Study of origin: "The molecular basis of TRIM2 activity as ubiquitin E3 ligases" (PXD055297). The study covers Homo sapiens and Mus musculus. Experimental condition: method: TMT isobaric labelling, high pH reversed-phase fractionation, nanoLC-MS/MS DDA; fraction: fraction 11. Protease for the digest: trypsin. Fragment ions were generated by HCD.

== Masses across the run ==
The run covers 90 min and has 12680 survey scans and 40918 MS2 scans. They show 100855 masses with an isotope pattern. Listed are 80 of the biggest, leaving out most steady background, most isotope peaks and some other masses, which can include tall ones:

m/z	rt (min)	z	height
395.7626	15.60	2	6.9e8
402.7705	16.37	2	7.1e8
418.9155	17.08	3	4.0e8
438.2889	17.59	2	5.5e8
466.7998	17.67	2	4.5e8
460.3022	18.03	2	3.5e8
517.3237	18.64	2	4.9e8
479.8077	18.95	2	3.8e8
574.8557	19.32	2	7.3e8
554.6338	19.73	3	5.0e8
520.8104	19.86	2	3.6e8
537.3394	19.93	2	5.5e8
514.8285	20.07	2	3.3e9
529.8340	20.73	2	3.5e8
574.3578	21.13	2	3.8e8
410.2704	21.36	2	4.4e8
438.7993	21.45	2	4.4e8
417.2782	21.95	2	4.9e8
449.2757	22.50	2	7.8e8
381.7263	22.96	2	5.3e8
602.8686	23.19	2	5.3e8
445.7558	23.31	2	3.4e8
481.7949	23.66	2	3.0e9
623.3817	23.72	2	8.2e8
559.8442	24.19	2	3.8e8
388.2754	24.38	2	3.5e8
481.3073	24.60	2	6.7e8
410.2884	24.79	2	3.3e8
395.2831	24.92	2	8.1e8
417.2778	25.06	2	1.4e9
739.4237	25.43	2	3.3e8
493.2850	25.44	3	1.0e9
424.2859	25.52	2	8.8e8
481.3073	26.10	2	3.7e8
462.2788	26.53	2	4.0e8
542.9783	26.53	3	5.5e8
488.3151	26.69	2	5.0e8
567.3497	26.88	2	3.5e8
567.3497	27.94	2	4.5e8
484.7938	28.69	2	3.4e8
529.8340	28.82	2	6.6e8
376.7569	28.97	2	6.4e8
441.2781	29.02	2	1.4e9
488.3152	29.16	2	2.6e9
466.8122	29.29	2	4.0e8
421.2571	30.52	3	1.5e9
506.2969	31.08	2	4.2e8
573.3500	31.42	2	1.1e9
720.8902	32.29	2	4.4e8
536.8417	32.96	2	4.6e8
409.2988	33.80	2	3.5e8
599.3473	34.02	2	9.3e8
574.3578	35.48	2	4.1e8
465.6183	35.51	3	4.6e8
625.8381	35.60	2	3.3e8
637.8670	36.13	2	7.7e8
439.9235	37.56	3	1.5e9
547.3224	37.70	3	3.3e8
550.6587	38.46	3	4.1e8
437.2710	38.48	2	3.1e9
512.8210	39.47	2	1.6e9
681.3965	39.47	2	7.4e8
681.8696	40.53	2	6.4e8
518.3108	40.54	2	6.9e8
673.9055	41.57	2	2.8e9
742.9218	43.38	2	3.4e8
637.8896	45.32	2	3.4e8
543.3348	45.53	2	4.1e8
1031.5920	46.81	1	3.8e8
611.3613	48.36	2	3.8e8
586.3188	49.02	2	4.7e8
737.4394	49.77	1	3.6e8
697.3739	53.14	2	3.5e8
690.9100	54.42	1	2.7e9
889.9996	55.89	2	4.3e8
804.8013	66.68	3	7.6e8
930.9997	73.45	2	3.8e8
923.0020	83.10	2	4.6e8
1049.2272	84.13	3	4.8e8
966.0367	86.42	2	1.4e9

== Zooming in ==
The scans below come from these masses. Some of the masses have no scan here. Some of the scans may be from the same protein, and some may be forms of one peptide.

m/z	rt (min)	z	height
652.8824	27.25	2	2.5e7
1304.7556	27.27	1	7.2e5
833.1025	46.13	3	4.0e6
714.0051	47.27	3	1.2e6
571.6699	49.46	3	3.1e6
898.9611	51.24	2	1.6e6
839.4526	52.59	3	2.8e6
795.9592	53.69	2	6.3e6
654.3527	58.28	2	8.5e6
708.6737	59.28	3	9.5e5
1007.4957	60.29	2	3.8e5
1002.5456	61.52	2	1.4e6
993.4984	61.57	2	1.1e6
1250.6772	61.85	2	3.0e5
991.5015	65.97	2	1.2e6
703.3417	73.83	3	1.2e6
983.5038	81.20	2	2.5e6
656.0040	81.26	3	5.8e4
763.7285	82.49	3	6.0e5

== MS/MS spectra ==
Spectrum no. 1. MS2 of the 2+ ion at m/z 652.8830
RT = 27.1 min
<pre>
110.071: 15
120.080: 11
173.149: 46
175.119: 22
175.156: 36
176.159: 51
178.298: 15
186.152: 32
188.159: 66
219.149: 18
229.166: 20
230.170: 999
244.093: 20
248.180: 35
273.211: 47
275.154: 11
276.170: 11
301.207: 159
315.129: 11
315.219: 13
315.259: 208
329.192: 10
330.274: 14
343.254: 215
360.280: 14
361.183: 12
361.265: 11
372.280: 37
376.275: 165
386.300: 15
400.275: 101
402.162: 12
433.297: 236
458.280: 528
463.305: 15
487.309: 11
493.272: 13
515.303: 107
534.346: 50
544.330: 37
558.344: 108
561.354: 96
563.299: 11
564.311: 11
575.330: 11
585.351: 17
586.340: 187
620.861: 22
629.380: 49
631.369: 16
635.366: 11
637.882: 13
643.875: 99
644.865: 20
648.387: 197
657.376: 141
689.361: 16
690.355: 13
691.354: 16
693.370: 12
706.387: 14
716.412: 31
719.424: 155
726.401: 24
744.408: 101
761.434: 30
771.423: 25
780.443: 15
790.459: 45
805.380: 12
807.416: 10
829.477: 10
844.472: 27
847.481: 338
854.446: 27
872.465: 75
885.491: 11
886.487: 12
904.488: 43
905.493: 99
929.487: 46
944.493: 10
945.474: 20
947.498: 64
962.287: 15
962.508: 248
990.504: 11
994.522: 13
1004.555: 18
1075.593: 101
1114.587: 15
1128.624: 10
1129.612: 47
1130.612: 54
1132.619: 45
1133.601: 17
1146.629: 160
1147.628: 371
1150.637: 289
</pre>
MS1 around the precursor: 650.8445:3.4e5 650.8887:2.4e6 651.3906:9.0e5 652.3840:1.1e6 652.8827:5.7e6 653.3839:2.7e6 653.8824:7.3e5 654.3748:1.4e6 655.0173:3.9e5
Annotation: y1+ = 376.275, y2+ = 433.297, y3+ = 561.354, y4+ = 648.387, y5+ = 719.424, y6+ = 790.459, y7+ = 847.481, y8+ = 962.508, b1+ = 343.254, b2+ = 458.280, b3+ = 515.303, b4+ = 586.340, b5+ = 657.376, b6+ = 744.408, b7+ = 872.465, b8+ = 929.487, y3-NH3+ = 544.330, y7-H2O+ = 829.477, y8-H2O+ = 944.493, y8-NH3+ = 945.474, b6-H2O+ = 726.401, a1+ = 315.259, a3+ = 487.309, a4+ = 558.344, a5+ = 629.380, a6+ = 716.412, a7+ = 844.472, prec-H2O++ = 643.875, int. DGA = 244.093, int. DGAA = 315.129, cleaved tag = 230.170
Proposed sequence: [+229.1629]-IDGAASQGK[+229.1629]
Probability: 99%
Protein: GTP-binding protein Rheb (Rheb, Q921J2)

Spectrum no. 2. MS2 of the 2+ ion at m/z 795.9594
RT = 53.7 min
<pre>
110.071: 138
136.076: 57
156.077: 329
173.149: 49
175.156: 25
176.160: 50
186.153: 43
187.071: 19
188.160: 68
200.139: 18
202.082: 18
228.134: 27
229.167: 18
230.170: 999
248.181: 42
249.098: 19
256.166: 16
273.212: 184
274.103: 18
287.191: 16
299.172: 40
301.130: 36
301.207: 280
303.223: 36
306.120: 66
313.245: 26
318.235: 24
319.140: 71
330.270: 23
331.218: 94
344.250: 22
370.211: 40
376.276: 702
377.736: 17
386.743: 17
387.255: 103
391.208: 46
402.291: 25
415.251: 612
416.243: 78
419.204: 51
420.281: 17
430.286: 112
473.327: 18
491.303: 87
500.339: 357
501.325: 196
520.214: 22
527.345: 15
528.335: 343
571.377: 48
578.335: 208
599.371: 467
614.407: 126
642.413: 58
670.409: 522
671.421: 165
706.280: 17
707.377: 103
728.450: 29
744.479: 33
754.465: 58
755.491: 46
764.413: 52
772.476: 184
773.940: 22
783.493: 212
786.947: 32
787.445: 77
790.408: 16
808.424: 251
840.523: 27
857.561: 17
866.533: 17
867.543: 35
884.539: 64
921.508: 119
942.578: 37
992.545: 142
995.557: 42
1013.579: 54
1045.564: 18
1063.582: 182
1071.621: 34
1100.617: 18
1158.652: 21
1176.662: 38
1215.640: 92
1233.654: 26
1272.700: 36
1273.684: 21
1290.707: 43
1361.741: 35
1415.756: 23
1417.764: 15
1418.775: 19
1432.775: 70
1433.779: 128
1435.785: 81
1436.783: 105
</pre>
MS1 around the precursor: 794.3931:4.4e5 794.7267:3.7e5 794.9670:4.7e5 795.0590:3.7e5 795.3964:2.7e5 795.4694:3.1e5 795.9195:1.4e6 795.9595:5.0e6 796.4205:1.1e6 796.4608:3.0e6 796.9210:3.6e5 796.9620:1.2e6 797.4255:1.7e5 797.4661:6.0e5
Annotation: y1+ = 376.276, y2+ = 491.303, y3+ = 578.335, y4+ = 707.377, y5+ = 808.424, y6+ = 921.508, y7+ = 992.545, y8+ = 1063.582, y9+ = 1176.662, y10+ = 1290.707, b1+ = 301.207, b2+ = 415.251, b3+ = 528.335, b4+ = 599.371, b5+ = 670.409, b6+ = 783.493, b7+ = 884.539, b8+ = 1013.579, b9+ = 1100.617, b10+ = 1215.640, y5-H2O+ = 790.408, y8-H2O+ = 1045.564, y9-H2O+ = 1158.652, y10-H2O+ = 1272.700, y10-NH3+ = 1273.684, b7-H2O+ = 866.533, a1+ = 273.212, a2+ = 387.255, a3+ = 500.339, a4+ = 571.377, a5+ = 642.413, prec-H2O++ = 786.947, prec-NH3++ = 787.445, int. NI-CO = 200.139, int. NI = 228.134, int. IAA = 256.166, int. NIA = 299.172, int. NIAA = 370.211, cleaved tag = 230.170
Proposed sequence: [+229.1629]-ANIAAITESDK[+229.1629]
Probability: 99%
Protein: Beta-secretase 1 (Bace1, P56818)

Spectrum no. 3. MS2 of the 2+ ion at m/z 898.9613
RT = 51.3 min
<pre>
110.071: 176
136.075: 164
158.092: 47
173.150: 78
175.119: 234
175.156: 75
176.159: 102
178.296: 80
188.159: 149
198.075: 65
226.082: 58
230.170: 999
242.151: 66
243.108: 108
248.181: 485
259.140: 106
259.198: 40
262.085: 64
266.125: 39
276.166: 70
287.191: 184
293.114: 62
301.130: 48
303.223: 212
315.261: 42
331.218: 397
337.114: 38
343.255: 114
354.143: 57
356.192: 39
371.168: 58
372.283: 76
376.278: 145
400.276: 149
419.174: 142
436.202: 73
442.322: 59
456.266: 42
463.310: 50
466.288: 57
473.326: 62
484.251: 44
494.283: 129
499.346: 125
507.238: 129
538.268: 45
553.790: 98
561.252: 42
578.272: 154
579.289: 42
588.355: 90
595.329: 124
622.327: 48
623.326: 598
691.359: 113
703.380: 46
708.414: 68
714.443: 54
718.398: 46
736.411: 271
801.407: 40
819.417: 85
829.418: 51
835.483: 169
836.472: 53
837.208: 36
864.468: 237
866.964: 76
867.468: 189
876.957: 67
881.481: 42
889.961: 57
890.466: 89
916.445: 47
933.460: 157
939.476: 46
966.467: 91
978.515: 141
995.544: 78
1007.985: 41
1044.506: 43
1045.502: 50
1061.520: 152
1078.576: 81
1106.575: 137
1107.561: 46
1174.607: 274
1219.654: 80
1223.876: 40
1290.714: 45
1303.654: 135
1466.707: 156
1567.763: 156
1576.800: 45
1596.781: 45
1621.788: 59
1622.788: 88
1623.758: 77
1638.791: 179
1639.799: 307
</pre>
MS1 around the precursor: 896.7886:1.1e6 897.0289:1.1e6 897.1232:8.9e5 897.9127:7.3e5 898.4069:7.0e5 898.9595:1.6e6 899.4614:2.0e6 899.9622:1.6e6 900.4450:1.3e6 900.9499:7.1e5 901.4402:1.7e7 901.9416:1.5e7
Annotation: y1+ = 175.119, y2+ = 276.166, y3+ = 436.202, y4+ = 507.238, y5+ = 578.272, y6+ = 691.359, y7+ = 819.417, y8+ = 933.460, y9+ = 1061.520, y10+ = 1174.607, y11+ = 1303.654, y12+ = 1466.707, b1+ = 331.218, b2+ = 494.283, b3+ = 623.326, b4+ = 736.411, b5+ = 864.468, b6+ = 978.515, b7+ = 1106.575, b8+ = 1219.654, b9+ = 1290.714, b12+ = 1622.788, y1-NH3+ = 158.092, y2-NH3+ = 259.140, y3-NH3+ = 419.174, y5-NH3+ = 561.252, y7-H2O+ = 801.407, y8-NH3+ = 916.445, y9-NH3+ = 1044.506, y10-NH3++ = 579.289, b4-H2O+ = 718.398, a1+ = 303.223, a2+ = 466.288, a3+ = 595.329, a4+ = 708.414, a5+ = 836.472, a7+ = 1078.576, prec-H2O++ = 889.961, prec-NH3++ = 890.466, int. LQ = 242.151, int. QN = 243.108, int. C[+57.0215]T = 262.085, int. YE = 293.114, int. LQN = 356.192, int. QNQ = 371.168, int. LQNQ = 484.251, imm Y = 136.075, cleaved tag = 230.170, y9-NH3+ isotope = 1045.502
Proposed sequence: [+229.1629]-TYELQNQLAAC[+57.0215]TR
Probability: 99%
Protein: Fibronectin type III and SPRY domain-containing protein 1 (Fsd1, Q7TPM6)

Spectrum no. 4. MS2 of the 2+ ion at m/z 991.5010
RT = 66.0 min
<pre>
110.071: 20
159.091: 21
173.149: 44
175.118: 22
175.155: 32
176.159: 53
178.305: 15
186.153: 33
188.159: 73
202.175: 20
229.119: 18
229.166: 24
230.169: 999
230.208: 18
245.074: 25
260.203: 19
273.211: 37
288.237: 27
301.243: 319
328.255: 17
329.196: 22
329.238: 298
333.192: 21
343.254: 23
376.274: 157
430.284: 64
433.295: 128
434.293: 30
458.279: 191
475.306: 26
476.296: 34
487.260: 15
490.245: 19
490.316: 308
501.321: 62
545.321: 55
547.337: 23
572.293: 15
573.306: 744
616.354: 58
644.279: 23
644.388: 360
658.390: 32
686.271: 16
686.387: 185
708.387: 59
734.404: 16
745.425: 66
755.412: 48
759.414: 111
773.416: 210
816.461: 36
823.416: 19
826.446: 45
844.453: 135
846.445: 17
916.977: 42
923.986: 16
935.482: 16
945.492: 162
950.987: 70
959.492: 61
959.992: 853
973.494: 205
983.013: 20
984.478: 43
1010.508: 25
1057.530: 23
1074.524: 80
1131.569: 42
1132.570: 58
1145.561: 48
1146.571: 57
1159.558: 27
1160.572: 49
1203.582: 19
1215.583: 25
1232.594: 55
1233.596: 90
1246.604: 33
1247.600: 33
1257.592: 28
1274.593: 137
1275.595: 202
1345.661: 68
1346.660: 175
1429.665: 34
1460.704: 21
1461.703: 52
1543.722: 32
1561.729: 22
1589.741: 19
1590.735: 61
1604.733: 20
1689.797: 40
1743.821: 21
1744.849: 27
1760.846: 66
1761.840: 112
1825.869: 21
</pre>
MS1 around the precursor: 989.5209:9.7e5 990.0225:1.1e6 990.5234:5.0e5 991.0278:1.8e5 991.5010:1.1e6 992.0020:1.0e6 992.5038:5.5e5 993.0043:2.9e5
Annotation: y1+ = 376.274, y2+ = 433.295, y3+ = 490.316, y5+ = 708.387, y6+ = 823.416, b1+ = 329.238, b2+ = 458.279, b3+ = 573.306, b4+ = 686.387, b5+ = 773.416, b6+ = 844.453, b7+ = 973.494, b8+ = 1159.558, b9+ = 1274.593, b10+ = 1345.661, y5-CH4SO+ = 644.388, y6-CH4SO+ = 759.414, y7-CH4SO+ = 945.492, y12-CH4SO+ = 1460.704, b5-H2O+ = 755.412, b6-H2O+ = 826.446, a1+ = 301.243, a2+ = 430.284, a4+ = 658.390, a5+ = 745.425, a6+ = 816.461, a9+ = 1246.604, prec-CH4SO++ = 959.492, imm W = 159.091, cleaved tag = 230.169, a9+ isotope = 1247.600, b9+ isotope = 1275.595
Proposed sequence: [+229.1629]-VEDLSAEWDAM[+15.9949]GGK[+229.1629]
Probability: 99%
Protein: Fibronectin type III and SPRY domain-containing protein 1 (Fsd1, Q7TPM6)

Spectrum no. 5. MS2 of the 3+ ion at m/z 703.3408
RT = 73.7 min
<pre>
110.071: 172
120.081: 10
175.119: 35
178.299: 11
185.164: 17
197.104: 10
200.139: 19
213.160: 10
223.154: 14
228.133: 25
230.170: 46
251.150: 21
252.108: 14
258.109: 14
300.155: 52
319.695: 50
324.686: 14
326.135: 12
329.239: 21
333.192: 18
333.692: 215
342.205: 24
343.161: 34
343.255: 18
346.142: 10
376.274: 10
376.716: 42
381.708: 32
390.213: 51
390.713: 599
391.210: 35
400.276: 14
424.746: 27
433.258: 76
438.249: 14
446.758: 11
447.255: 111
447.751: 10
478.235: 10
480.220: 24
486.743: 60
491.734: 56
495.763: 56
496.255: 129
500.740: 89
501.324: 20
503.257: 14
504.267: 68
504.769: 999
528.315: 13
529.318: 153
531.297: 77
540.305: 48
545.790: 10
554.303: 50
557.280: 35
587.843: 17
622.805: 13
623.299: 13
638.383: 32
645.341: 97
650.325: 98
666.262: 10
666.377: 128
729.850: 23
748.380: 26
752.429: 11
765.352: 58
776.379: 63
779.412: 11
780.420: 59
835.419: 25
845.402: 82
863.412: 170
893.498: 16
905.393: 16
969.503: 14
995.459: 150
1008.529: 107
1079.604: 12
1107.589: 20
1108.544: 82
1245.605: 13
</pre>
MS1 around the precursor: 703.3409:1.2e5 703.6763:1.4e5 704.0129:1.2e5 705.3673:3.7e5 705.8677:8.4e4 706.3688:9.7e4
Annotation: y1+ = 175.119, y4+ = 503.257, y5+ = 650.325, y6+ = 765.352, y8+ = 995.459, y9+ = 1108.544, y10+ = 1245.605, y10++ = 623.299, b1+ = 329.239, b3+ = 531.297, b4+ = 645.341, b5+ = 776.379, b6+ = 863.412, b7++ = 500.740, b8++ = 557.280, b9++ = 622.805, b11++ = 729.850, b6-H2O+ = 845.402, b7-H2O++ = 491.734, a5+ = 748.380, a6+ = 835.419, int. MVD = 346.142, imm H = 110.071, imm F = 120.081, cleaved tag = 230.170
Proposed sequence: [+229.1629]-VSDNMSHLMVDFAQER
Probability: 99%
Protein: Fibronectin type III and SPRY domain-containing protein 1 (Fsd1, Q7TPM6)

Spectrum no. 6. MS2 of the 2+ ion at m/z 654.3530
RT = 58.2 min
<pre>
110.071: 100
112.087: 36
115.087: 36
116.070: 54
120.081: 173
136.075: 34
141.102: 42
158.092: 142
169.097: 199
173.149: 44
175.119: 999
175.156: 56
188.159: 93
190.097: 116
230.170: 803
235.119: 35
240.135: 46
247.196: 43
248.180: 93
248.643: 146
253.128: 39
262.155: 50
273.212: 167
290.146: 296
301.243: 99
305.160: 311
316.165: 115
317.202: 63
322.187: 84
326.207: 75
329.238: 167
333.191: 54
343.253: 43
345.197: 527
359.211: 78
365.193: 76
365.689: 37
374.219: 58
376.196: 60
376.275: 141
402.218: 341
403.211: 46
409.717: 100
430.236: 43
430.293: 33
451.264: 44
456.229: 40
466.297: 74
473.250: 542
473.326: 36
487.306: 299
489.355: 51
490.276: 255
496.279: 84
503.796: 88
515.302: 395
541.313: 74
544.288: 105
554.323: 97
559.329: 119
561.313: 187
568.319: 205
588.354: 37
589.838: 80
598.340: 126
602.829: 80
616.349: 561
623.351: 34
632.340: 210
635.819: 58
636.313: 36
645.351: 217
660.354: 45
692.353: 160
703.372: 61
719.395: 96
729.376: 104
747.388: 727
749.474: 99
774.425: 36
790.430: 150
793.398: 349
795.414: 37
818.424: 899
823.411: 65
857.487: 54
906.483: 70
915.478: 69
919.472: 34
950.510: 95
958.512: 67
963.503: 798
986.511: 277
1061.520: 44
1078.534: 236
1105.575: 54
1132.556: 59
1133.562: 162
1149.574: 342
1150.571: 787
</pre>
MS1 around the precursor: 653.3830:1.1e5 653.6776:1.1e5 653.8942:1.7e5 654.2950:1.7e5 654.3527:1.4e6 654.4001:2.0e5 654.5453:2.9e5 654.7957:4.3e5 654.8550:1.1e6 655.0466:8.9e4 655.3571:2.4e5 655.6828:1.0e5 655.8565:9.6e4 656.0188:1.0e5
Annotation: y1+ = 175.119, y2+ = 322.187, y4+ = 490.276, y5+ = 561.313, y6+ = 692.353, y7+ = 793.398, y8+ = 906.483, y9+ = 963.503, b1+ = 345.197, b2+ = 402.218, b3+ = 515.302, b4+ = 616.349, b5+ = 747.388, b6+ = 818.424, b7+ = 915.478, b8+ = 986.511, y1-NH3+ = 158.092, y2-NH3+ = 305.160, y3-NH3+ = 376.196, y4-NH3+ = 473.250, y5-NH3+ = 544.288, b4-H2O+ = 598.340, b5-H2O+ = 729.376, a1+ = 317.202, a2+ = 374.219, a3+ = 487.306, a4+ = 588.354, a5+ = 719.395, a6+ = 790.430, prec-H2O++ = 645.351, int. AP-CO = 141.102, int. AP = 169.097, int. APA = 240.135, int. PAF = 316.165, imm R-NH3 = 112.087, imm F = 120.081, cleaved tag = 230.170
Proposed sequence: [+229.1629]-DGITMAPAFR
Probability: 99%
Protein: Fibronectin type III and SPRY domain-containing protein 1 (Fsd1, Q7TPM6)

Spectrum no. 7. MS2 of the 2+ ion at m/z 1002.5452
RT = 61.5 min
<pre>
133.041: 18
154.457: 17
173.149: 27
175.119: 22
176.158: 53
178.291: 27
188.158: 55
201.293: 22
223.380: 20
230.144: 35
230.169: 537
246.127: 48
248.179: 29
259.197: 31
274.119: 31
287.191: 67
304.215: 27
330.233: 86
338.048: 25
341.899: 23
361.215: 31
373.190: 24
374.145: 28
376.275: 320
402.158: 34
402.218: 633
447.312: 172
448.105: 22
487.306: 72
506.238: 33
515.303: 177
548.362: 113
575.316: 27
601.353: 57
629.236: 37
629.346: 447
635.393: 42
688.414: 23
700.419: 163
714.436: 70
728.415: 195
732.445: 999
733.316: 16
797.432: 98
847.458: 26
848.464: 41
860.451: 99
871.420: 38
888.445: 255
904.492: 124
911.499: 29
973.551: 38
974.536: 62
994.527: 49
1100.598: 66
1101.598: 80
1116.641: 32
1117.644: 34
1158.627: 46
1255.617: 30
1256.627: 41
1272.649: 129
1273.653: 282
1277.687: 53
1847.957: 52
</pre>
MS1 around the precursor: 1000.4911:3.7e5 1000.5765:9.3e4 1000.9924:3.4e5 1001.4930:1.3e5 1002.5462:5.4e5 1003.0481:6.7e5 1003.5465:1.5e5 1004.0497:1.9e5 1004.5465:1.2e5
Annotation: y1+ = 376.275, y2+ = 447.312, y3+ = 548.362, y4+ = 635.393, y5+ = 732.445, y7+ = 904.492, y9+ = 1116.641, b1+ = 287.191, b2+ = 402.218, b3+ = 515.303, b4+ = 629.346, b5+ = 728.415, b6+ = 888.445, b8+ = 1100.598, b10+ = 1272.649, y5-H2O+ = 714.436, b6-NH3+ = 871.420, b10-NH3+ = 1255.617, a1+ = 259.197, a3+ = 487.306, a4+ = 601.353, a5+ = 700.419, a6+ = 860.451, int. VC[+57.0215]I = 373.190, imm C(cam) = 133.041, cleaved tag = 230.169, b8+ isotope = 1101.598, y9+ isotope = 1117.644, b10-NH3+ isotope = 1256.627
Proposed sequence: [+229.1629]-GDINVC[+57.0215]IVGDPSTAK[+229.1629]
Probability: 99%
Protein: DNA replication licensing factor MCM6 (Mcm6, P97311)

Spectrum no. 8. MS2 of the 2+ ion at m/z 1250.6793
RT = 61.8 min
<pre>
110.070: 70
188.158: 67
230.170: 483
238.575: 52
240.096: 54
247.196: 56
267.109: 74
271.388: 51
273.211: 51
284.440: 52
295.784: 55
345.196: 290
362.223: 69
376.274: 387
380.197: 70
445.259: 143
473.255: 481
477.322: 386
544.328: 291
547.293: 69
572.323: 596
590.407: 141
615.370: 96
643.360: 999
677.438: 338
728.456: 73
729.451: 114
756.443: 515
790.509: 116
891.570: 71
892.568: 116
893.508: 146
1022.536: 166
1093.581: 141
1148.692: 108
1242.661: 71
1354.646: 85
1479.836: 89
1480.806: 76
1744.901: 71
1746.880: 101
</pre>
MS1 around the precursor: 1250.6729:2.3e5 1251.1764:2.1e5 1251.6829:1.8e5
Annotation: y1+ = 376.274, y2+ = 477.322, y3+ = 590.407, y4+ = 677.438, y6+ = 891.570, y13+ = 1744.901, b1+ = 345.196, b2+ = 473.255, b3+ = 572.323, b4+ = 643.360, b5+ = 756.443, b6+ = 893.508, b7+ = 1022.536, b8+ = 1093.581, a2+ = 445.259, a3+ = 544.328, int. HE = 267.109, imm H = 110.070, cleaved tag = 230.170
Proposed sequence: [+229.1629]-DQVAIHEAMEQQTISITK[+229.1629]
Probability: 99%
Protein: DNA replication licensing factor MCM6 (Mcm6, P97311)

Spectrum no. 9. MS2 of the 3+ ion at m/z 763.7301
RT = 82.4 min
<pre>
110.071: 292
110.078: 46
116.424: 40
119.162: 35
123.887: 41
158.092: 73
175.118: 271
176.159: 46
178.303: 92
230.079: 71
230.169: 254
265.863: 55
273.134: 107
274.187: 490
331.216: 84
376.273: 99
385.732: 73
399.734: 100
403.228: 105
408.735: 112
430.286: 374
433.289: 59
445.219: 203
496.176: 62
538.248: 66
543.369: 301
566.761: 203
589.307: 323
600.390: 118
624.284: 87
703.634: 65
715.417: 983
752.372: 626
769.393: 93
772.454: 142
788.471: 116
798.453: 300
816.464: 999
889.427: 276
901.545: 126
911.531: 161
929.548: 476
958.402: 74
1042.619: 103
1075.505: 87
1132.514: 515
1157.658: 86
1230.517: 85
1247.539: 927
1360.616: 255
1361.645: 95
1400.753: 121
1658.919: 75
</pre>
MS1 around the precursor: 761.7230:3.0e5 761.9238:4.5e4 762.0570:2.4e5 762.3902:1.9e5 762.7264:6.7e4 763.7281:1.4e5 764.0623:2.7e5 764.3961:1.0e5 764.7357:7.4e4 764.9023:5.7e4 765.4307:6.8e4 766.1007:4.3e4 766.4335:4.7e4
Annotation: y1+ = 175.118, y2+ = 274.187, y3+ = 403.228, y4+ = 589.307, y5+ = 752.372, y6+ = 889.427, y6++ = 445.219, y8++ = 538.248, y9+ = 1132.514, y9++ = 566.761, y10+ = 1247.539, y11+ = 1360.616, b1+ = 331.216, b2+ = 430.286, b3+ = 543.369, b4+ = 600.390, b5+ = 715.417, b6+ = 816.464, b7+ = 929.548, b9+ = 1157.658, b12+ = 1400.753, y1-NH3+ = 158.092, y10-NH3+ = 1230.517, b6-H2O+ = 798.453, b7-H2O+ = 911.531, a6+ = 788.471, int. DGG = 230.079, imm H = 110.071, cleaved tag = 230.169
Proposed sequence: [+229.1629]-TVLGDTLIDGGEHYWEVR
Probability: 99%
Protein: Fibronectin type III and SPRY domain-containing protein 1 (Fsd1, Q7TPM6)

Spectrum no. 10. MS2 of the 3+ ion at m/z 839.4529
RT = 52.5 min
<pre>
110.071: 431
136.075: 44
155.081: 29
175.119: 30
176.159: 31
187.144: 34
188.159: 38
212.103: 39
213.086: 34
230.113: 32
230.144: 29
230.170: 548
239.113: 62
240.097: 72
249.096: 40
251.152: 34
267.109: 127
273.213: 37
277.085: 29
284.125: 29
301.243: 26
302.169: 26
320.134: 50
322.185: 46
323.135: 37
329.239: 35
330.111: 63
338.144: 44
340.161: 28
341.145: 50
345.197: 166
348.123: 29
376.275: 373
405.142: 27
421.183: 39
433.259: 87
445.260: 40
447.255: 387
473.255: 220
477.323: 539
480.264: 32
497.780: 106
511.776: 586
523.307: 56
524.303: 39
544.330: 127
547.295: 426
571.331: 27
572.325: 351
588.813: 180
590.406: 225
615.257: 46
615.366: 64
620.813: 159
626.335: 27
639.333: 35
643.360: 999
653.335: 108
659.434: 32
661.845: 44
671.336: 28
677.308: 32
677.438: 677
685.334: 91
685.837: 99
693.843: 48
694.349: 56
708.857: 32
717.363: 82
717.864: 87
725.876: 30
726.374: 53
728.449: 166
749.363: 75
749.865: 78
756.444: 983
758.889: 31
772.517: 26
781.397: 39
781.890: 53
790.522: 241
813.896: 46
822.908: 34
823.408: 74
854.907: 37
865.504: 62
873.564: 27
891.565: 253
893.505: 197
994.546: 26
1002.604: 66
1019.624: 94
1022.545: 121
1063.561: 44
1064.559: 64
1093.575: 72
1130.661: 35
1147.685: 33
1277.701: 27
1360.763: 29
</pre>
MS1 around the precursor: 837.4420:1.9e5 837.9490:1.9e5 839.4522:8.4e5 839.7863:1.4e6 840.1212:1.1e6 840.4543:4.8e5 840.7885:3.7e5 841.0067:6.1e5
Relative to scan 8, the neutral mass is about 15.99 Da heavier. Recurring here: scan 8's b6+, b7+, b8+, y1+, y2+, y3+, y4+ and y6+.
Annotation: y1+ = 376.275, y2+ = 477.323, y3+ = 590.406, y4+ = 677.438, y5+ = 790.522, y6+ = 891.565, y7+ = 1019.624, y8+ = 1147.685, b1+ = 345.197, b2+ = 473.255, b3+ = 572.325, b4+ = 643.360, b5+ = 756.444, b6+ = 893.505, b6++ = 447.255, b7+ = 1022.545, b7++ = 511.776, b8+ = 1093.575, b8++ = 547.295, b9++ = 620.813, b10++ = 685.334, b11++ = 749.363, y4-H2O+ = 659.434, y5-H2O+ = 772.517, y6-H2O+ = 873.564, y7-NH3+ = 1002.604, y8-NH3+ = 1130.661, b4-NH3+ = 626.335, b13-H2O++ = 854.907, a2+ = 445.260, a3+ = 544.330, a4+ = 615.366, a5+ = 728.449, a6+ = 865.504, a7+ = 994.546, int. QT-H2O = 212.103, int. QT = 230.113, int. HE-CO = 239.113, int. HE-H2O = 249.096, int. IH = 251.152, int. HE = 267.109, int. M[+15.9949]E = 277.085, int. TIS = 302.169, int. HEA-H2O = 320.134, int. AIH = 322.185, int. EAM[+15.9949]-H2O = 330.111, int. HEA = 338.144, int. EAM[+15.9949] = 348.123, int. M[+15.9949]EQ = 405.142, imm H = 110.071, cleaved tag = 230.170, b10++ isotope = 685.837, b11++ isotope = 749.865
Proposed sequence: [+229.1629]-DQVAIHEAM[+15.9949]EQQTISITK[+229.1629]
Probability: 99%
Protein: DNA replication licensing factor MCM6 (Mcm6, P97311)

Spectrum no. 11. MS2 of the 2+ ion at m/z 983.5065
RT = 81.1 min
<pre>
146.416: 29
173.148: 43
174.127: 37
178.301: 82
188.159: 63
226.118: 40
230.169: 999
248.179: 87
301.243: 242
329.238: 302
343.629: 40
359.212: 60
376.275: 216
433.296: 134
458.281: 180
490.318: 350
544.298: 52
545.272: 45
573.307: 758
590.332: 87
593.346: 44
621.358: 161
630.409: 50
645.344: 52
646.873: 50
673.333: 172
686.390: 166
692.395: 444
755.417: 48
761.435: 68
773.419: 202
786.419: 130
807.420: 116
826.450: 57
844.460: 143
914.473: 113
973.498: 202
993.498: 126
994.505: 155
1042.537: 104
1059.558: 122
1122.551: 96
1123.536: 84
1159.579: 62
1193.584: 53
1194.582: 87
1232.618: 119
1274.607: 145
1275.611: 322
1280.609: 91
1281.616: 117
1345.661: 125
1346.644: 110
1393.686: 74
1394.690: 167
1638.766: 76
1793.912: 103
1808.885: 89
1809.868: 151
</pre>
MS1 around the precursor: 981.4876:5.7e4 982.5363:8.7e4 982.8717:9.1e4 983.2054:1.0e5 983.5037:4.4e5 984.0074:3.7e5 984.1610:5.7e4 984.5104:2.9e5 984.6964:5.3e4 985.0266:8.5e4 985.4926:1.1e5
Compared with scan 4, the neutral mass is about 15.99 Da lighter. Shared peaks include that scan's b5+, b6+, b7+, b8+, b9+, y1+, y2+ and y3+. Shifted by that mass: scan 4's y5+ to 692.395, y6+ to 807.420.
Annotation: y1+ = 376.275, y2+ = 433.296, y3+ = 490.318, y4+ = 621.358, y5+ = 692.395, y6+ = 807.420, y7+ = 993.498, y8+ = 1122.551, y9+ = 1193.584, y10+ = 1280.609, y11+ = 1393.686, b1+ = 329.238, b2+ = 458.281, b3+ = 573.307, b4+ = 686.390, b5+ = 773.419, b6+ = 844.460, b7+ = 973.498, b8+ = 1159.579, b9+ = 1274.607, b5-H2O+ = 755.417, b6-H2O+ = 826.450, a1+ = 301.243, cleaved tag = 230.169, y7+ isotope = 994.505, y10+ isotope = 1281.616
Proposed sequence: [+229.1629]-VEDLSAEWDAMGGK[+229.1629]
Probability: 99%
Protein: Fibronectin type III and SPRY domain-containing protein 1 (Fsd1, Q7TPM6)

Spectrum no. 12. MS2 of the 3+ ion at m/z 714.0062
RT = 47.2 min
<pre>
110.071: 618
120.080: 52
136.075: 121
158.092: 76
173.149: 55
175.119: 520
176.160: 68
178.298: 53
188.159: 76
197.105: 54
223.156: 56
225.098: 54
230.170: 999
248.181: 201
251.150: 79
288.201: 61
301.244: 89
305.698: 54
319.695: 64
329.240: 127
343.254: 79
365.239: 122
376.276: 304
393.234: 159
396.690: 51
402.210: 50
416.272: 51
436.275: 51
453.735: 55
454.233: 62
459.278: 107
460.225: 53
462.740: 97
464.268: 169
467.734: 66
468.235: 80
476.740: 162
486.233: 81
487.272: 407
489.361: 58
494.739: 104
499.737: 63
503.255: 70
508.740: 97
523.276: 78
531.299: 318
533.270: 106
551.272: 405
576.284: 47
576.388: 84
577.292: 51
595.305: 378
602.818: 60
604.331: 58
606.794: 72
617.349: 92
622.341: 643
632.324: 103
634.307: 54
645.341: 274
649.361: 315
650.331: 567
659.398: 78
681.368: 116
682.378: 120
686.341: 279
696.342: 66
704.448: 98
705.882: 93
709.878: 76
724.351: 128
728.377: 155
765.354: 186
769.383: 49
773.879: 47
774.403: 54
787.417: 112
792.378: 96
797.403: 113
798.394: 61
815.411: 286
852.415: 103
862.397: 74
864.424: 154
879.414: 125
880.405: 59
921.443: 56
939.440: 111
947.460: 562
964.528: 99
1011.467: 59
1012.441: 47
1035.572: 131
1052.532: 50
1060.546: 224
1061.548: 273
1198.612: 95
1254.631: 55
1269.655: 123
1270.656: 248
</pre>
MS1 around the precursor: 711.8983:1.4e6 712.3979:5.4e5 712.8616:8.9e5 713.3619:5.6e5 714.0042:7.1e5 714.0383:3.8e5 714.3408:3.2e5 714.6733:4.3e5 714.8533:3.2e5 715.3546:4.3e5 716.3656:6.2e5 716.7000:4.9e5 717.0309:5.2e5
Against scan 5, this peptide measures about 32.00 Da heavier. Recurring here: that scan's b1+, b3+, b4+, y1+, y4+, y5+ and y6+.
Annotation: y1+ = 175.119, y4+ = 503.255, y5+ = 650.331, y6+ = 765.354, y7+ = 864.424, y8+ = 1011.467, b1+ = 329.240, b2+ = 416.272, b3+ = 531.299, b4+ = 645.341, b5+ = 792.378, b6+ = 879.414, b7++ = 508.740, y1-NH3+ = 158.092, y4-NH3+ = 486.233, y5-H2O+ = 632.324, y8-CH4SO+ = 947.460, y9-CH4SO+ = 1060.546, b5-CH4SO+ = 728.377, b6-CH4SO+ = 815.411, b7-H2O++ = 499.737, a1+ = 301.244, a4+ = 617.349, imm H = 110.071, imm F = 120.080, cleaved tag = 230.170, y9-CH4SO+ isotope = 1061.548
Proposed sequence: [+229.1629]-VSDNM[+15.9949]SHLM[+15.9949]VDFAQER
Probability: 99%
Protein: Fibronectin type III and SPRY domain-containing protein 1 (Fsd1, Q7TPM6)
Another precursor seems to contribute: [+229.1629]-YAMEQSIK[+229.1629] [z=2] - y1+ = 376.276, y2+ = 489.361, y4+ = 704.448, b4+ = 724.351, b5+ = 852.415, y7+ = 1035.572, b7+ = 1052.532

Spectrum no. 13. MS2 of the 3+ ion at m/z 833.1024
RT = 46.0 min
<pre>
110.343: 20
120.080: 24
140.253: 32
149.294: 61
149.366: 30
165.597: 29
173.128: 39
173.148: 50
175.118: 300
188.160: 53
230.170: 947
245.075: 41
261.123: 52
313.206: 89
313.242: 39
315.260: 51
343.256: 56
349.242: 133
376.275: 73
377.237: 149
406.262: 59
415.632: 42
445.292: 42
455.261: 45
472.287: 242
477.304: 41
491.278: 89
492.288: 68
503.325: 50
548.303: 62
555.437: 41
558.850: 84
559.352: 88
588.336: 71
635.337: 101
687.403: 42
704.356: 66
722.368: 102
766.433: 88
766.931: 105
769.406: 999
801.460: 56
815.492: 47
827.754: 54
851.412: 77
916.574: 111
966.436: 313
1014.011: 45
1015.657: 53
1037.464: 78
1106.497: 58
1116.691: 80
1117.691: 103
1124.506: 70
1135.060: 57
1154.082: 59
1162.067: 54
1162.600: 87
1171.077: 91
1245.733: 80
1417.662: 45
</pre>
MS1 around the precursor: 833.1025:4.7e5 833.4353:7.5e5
Annotation: y1+ = 175.118, y4+ = 472.287, y6+ = 916.574, y7+ = 1015.657, y8+ = 1116.691, y8++ = 558.850, y9+ = 1245.733, y10++ = 687.403, y12++ = 766.433, b1+ = 377.237, b2+ = 491.278, b3+ = 548.303, b4+ = 635.337, b5+ = 722.368, b6+ = 851.412, b7+ = 966.436, b8+ = 1037.464, b9+ = 1124.506, y4-NH3+ = 455.261, b5-H2O+ = 704.356, b9-H2O+ = 1106.497, a1+ = 349.242, imm F = 120.080, cleaved tag = 230.170, y8++ isotope = 559.352, y12++ isotope = 766.931, y8+ isotope = 1117.691
Proposed sequence: [+229.1629]-FNGSSEDASQETVSK[+229.1629]PSLR
Probability: 99%
Protein: DNA replication licensing factor MCM6 (Mcm6, P97311)

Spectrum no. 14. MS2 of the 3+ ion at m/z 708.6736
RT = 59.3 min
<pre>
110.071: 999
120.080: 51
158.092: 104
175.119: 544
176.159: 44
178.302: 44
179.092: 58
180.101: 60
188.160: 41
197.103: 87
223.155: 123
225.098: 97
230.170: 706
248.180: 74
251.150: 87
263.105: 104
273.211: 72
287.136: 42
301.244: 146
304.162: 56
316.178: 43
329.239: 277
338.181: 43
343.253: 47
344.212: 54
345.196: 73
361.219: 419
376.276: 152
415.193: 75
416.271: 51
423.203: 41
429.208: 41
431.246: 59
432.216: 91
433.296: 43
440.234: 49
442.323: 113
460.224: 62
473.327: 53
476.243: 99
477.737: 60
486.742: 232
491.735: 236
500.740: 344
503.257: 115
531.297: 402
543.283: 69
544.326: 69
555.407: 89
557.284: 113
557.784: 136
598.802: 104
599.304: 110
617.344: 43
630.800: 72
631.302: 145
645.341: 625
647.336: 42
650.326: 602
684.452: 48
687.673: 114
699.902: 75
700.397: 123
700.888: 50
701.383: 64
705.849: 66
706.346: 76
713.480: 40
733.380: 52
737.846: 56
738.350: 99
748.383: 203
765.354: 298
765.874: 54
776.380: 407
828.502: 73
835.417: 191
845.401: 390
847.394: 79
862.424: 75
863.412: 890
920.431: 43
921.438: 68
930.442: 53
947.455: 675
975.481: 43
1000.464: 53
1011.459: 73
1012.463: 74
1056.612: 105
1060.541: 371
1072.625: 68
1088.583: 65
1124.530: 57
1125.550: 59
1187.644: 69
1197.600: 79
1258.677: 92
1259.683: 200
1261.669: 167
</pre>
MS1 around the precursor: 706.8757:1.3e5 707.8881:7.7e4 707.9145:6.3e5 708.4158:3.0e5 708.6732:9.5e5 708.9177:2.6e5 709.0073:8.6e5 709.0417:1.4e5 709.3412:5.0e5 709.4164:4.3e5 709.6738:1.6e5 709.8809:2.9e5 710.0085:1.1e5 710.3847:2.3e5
Against scan 12, the neutral mass is about 16.00 Da lighter. The peaks in common include scan 12's b2+, b3+, b4+, y1+, y4+, y5+, y6+ and y8+. Shifted by that mass, divided by the ion's charge: that scan's b5+ to 776.380, b6+ to 863.412, b7++ to 500.740.
Annotation: y1+ = 175.119, y2+ = 304.162, y3+ = 432.216, y4+ = 503.257, y5+ = 650.326, y6+ = 765.354, y8+ = 1011.459, y9+ = 1124.530, y10++ = 631.302, b1+ = 329.239, b2+ = 416.271, b3+ = 531.297, b4+ = 645.341, b5+ = 776.380, b6+ = 863.412, b7+ = 1000.464, b7++ = 500.740, b8++ = 557.284, b9++ = 630.800, b11++ = 737.846, y1-NH3+ = 158.092, y2-NH3+ = 287.136, y3-NH3+ = 415.193, y7-NH3+ = 847.394, y8-CH4SO+ = 947.455, y9-CH4SO+ = 1060.541, y10-CH4SO+ = 1197.600, y10-CH4SO++ = 599.304, b6-H2O+ = 845.401, b7-H2O++ = 491.735, a1+ = 301.244, a4+ = 617.344, a5+ = 748.383, a6+ = 835.417, int. SH-CO = 197.103, int. HL-CO = 223.155, int. SH = 225.098, int. HL = 251.150, int. DF = 263.105, int. SHL = 338.181, imm H = 110.071, imm F = 120.080, cleaved tag = 230.170, b8++ isotope = 557.784, b11++ isotope = 738.350, y8+ isotope = 1012.463
Proposed sequence: [+229.1629]-VSDNMSHLM[+15.9949]VDFAQER
Probability: 99%
Protein: Fibronectin type III and SPRY domain-containing protein 1 (Fsd1, Q7TPM6)

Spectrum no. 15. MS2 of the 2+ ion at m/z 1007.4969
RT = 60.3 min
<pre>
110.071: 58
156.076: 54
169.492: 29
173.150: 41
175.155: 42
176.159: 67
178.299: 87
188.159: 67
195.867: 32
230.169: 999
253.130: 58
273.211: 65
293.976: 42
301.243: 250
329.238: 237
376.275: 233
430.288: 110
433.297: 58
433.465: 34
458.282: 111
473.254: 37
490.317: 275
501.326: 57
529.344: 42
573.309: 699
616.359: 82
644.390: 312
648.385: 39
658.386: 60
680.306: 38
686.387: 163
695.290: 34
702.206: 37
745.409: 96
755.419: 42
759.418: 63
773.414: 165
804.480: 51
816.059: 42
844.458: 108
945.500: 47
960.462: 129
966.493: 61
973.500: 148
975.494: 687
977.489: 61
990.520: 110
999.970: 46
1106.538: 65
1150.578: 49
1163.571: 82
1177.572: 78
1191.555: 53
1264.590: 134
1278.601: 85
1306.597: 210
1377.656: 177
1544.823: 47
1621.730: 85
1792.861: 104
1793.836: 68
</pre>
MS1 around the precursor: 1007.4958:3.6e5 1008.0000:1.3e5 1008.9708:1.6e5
Compared with scan 4, this peptide measures about 31.99 Da heavier. The peaks in common include scan 4's b3+, b4+, b5+, b6+, b7+, y1+, y2+ and y3+. Shifted by that mass: that scan's b8+ to 1191.555, b9+ to 1306.597, b10+ to 1377.656.
Annotation: y1+ = 376.275, y2+ = 433.297, y3+ = 490.317, b1+ = 329.238, b2+ = 458.282, b3+ = 573.309, b4+ = 686.387, b5+ = 773.414, b6+ = 844.458, b7+ = 973.500, b8+ = 1191.555, b9+ = 1306.597, b10+ = 1377.656, y5-CH4SO+ = 644.390, y6-CH4SO+ = 759.418, y7-CH4SO+ = 977.489, y9-CH4SO+ = 1177.572, y10-CH4SO+ = 1264.590, b5-H2O+ = 755.419, a1+ = 301.243, a2+ = 430.288, a7+ = 945.500, a8+ = 1163.571, a9+ = 1278.601, prec-CH4SO++ = 975.494, cleaved tag = 230.169
Proposed sequence: [+229.1629]-VEDLSAEW[+31.9898]DAM[+15.9949]GGK[+229.1629]
Probability: 90%
Protein: Fibronectin type III and SPRY domain-containing protein 1 (Fsd1, Q7TPM6)

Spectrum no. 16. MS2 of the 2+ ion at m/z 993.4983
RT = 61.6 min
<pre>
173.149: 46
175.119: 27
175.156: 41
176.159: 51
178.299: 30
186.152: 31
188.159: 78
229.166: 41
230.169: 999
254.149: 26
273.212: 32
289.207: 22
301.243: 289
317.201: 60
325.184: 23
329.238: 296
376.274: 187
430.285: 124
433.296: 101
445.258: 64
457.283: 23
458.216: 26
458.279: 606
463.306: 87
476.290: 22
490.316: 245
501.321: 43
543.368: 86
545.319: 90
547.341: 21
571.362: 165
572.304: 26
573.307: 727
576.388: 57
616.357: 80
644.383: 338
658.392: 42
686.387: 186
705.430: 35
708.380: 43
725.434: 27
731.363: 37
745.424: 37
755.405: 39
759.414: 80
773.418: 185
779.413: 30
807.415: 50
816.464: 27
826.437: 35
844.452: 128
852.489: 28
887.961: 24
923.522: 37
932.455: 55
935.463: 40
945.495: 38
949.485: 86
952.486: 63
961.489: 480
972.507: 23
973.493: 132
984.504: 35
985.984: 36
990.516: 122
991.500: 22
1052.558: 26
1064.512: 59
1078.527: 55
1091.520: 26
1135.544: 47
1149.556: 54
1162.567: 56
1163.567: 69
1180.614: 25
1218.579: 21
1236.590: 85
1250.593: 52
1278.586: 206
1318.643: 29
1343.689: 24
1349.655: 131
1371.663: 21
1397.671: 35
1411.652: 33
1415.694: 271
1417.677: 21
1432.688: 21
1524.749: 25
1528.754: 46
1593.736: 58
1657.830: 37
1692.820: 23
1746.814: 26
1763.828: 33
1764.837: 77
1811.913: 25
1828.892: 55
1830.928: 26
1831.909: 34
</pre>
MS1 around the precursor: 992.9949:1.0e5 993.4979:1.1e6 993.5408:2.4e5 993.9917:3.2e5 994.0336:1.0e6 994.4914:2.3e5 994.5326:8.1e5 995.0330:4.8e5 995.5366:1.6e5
Compared with scan 4, this peptide measures about 3.99 Da heavier. Shared peaks include that scan's b4+, b5+, b6+, b7+, y1+, y2+, y3+ and y5+. Shifted by that mass: scan 4's b8+ to 1163.567, b9+ to 1278.586, b10+ to 1349.655.
Annotation: y1+ = 376.274, y2+ = 433.296, y3+ = 490.316, y5+ = 708.380, b1+ = 329.238, b2+ = 458.279, b3+ = 573.307, b4+ = 686.387, b5+ = 773.418, b6+ = 844.452, b7+ = 973.493, b8+ = 1163.567, b9+ = 1278.586, b10+ = 1349.655, y6-CH4SO+ = 759.414, y7-CH4SO+ = 949.485, y8-CH4SO+ = 1078.527, y10-CH4SO+ = 1236.590, b5-H2O+ = 755.405, b6-H2O+ = 826.437, a1+ = 301.243, a2+ = 430.285, a3+ = 545.319, a4+ = 658.392, a5+ = 745.424, a6+ = 816.464, prec-CH4SO++ = 961.489, prec-H2O++ = 984.504, cleaved tag = 230.169
Proposed sequence: [+229.1629]-VEDLSAEW[+3.9949]DAM[+15.9949]GGK[+229.1629]
Probability: 90%
Protein: Fibronectin type III and SPRY domain-containing protein 1 (Fsd1, Q7TPM6)

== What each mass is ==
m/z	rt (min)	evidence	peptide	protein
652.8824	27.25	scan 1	[+229.1629]-IDGAASQGK[+229.1629]	Rheb
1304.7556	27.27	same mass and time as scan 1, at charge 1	[+229.1629]-IDGAASQGK[+229.1629]	Rheb
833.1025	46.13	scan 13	[+229.1629]-FNGSSEDASQETVSK[+229.1629]PSLR	Mcm6
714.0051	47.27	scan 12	[+229.1629]-VSDNM[+15.9949]SHLM[+15.9949]VDFAQER	Fsd1
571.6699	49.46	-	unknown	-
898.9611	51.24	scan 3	[+229.1629]-TYELQNQLAAC[+57.0215]TR	Fsd1
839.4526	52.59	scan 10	[+229.1629]-DQVAIHEAM[+15.9949]EQQTISITK[+229.1629]	Mcm6
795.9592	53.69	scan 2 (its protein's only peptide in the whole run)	[+229.1629]-ANIAAITESDK[+229.1629]	Bace1 (rests on one peptide)
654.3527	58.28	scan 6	[+229.1629]-DGITMAPAFR	Fsd1
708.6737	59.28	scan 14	[+229.1629]-VSDNMSHLM[+15.9949]VDFAQER	Fsd1
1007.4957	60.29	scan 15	[+229.1629]-VEDLSAEW[+31.9898]DAM[+15.9949]GGK[+229.1629]	Fsd1
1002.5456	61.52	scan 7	[+229.1629]-GDINVC[+57.0215]IVGDPSTAK[+229.1629]	Mcm6
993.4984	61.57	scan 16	[+229.1629]-VEDLSAEW[+3.9949]DAM[+15.9949]GGK[+229.1629]	Fsd1
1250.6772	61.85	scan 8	[+229.1629]-DQVAIHEAMEQQTISITK[+229.1629]	Mcm6
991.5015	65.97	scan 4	[+229.1629]-VEDLSAEWDAM[+15.9949]GGK[+229.1629]	Fsd1
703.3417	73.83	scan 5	[+229.1629]-VSDNMSHLMVDFAQER	Fsd1
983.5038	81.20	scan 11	[+229.1629]-VEDLSAEWDAMGGK[+229.1629]	Fsd1
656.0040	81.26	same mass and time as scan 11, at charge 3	[+229.1629]-VEDLSAEWDAMGGK[+229.1629]	Fsd1
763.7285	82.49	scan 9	[+229.1629]-TVLGDTLIDGGEHYWEVR	Fsd1

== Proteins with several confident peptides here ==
- Scans 3, 4, 5, 6, 9, 11, 12, 14, 15 and 16: 5 peptides of Fibronectin type III and SPRY domain-containing protein 1 (Fsd1, Q7TPM6). These scans cover residues 77-89, 122-131, 138-153, 283-296 and 344-361 of its 496 residues.
- Scans 7, 8, 10 and 13: 3 peptides of DNA replication licensing factor MCM6 (Mcm6, P97311). These scans cover residues 388-402, 469-486 and 696-714 of its 821 residues.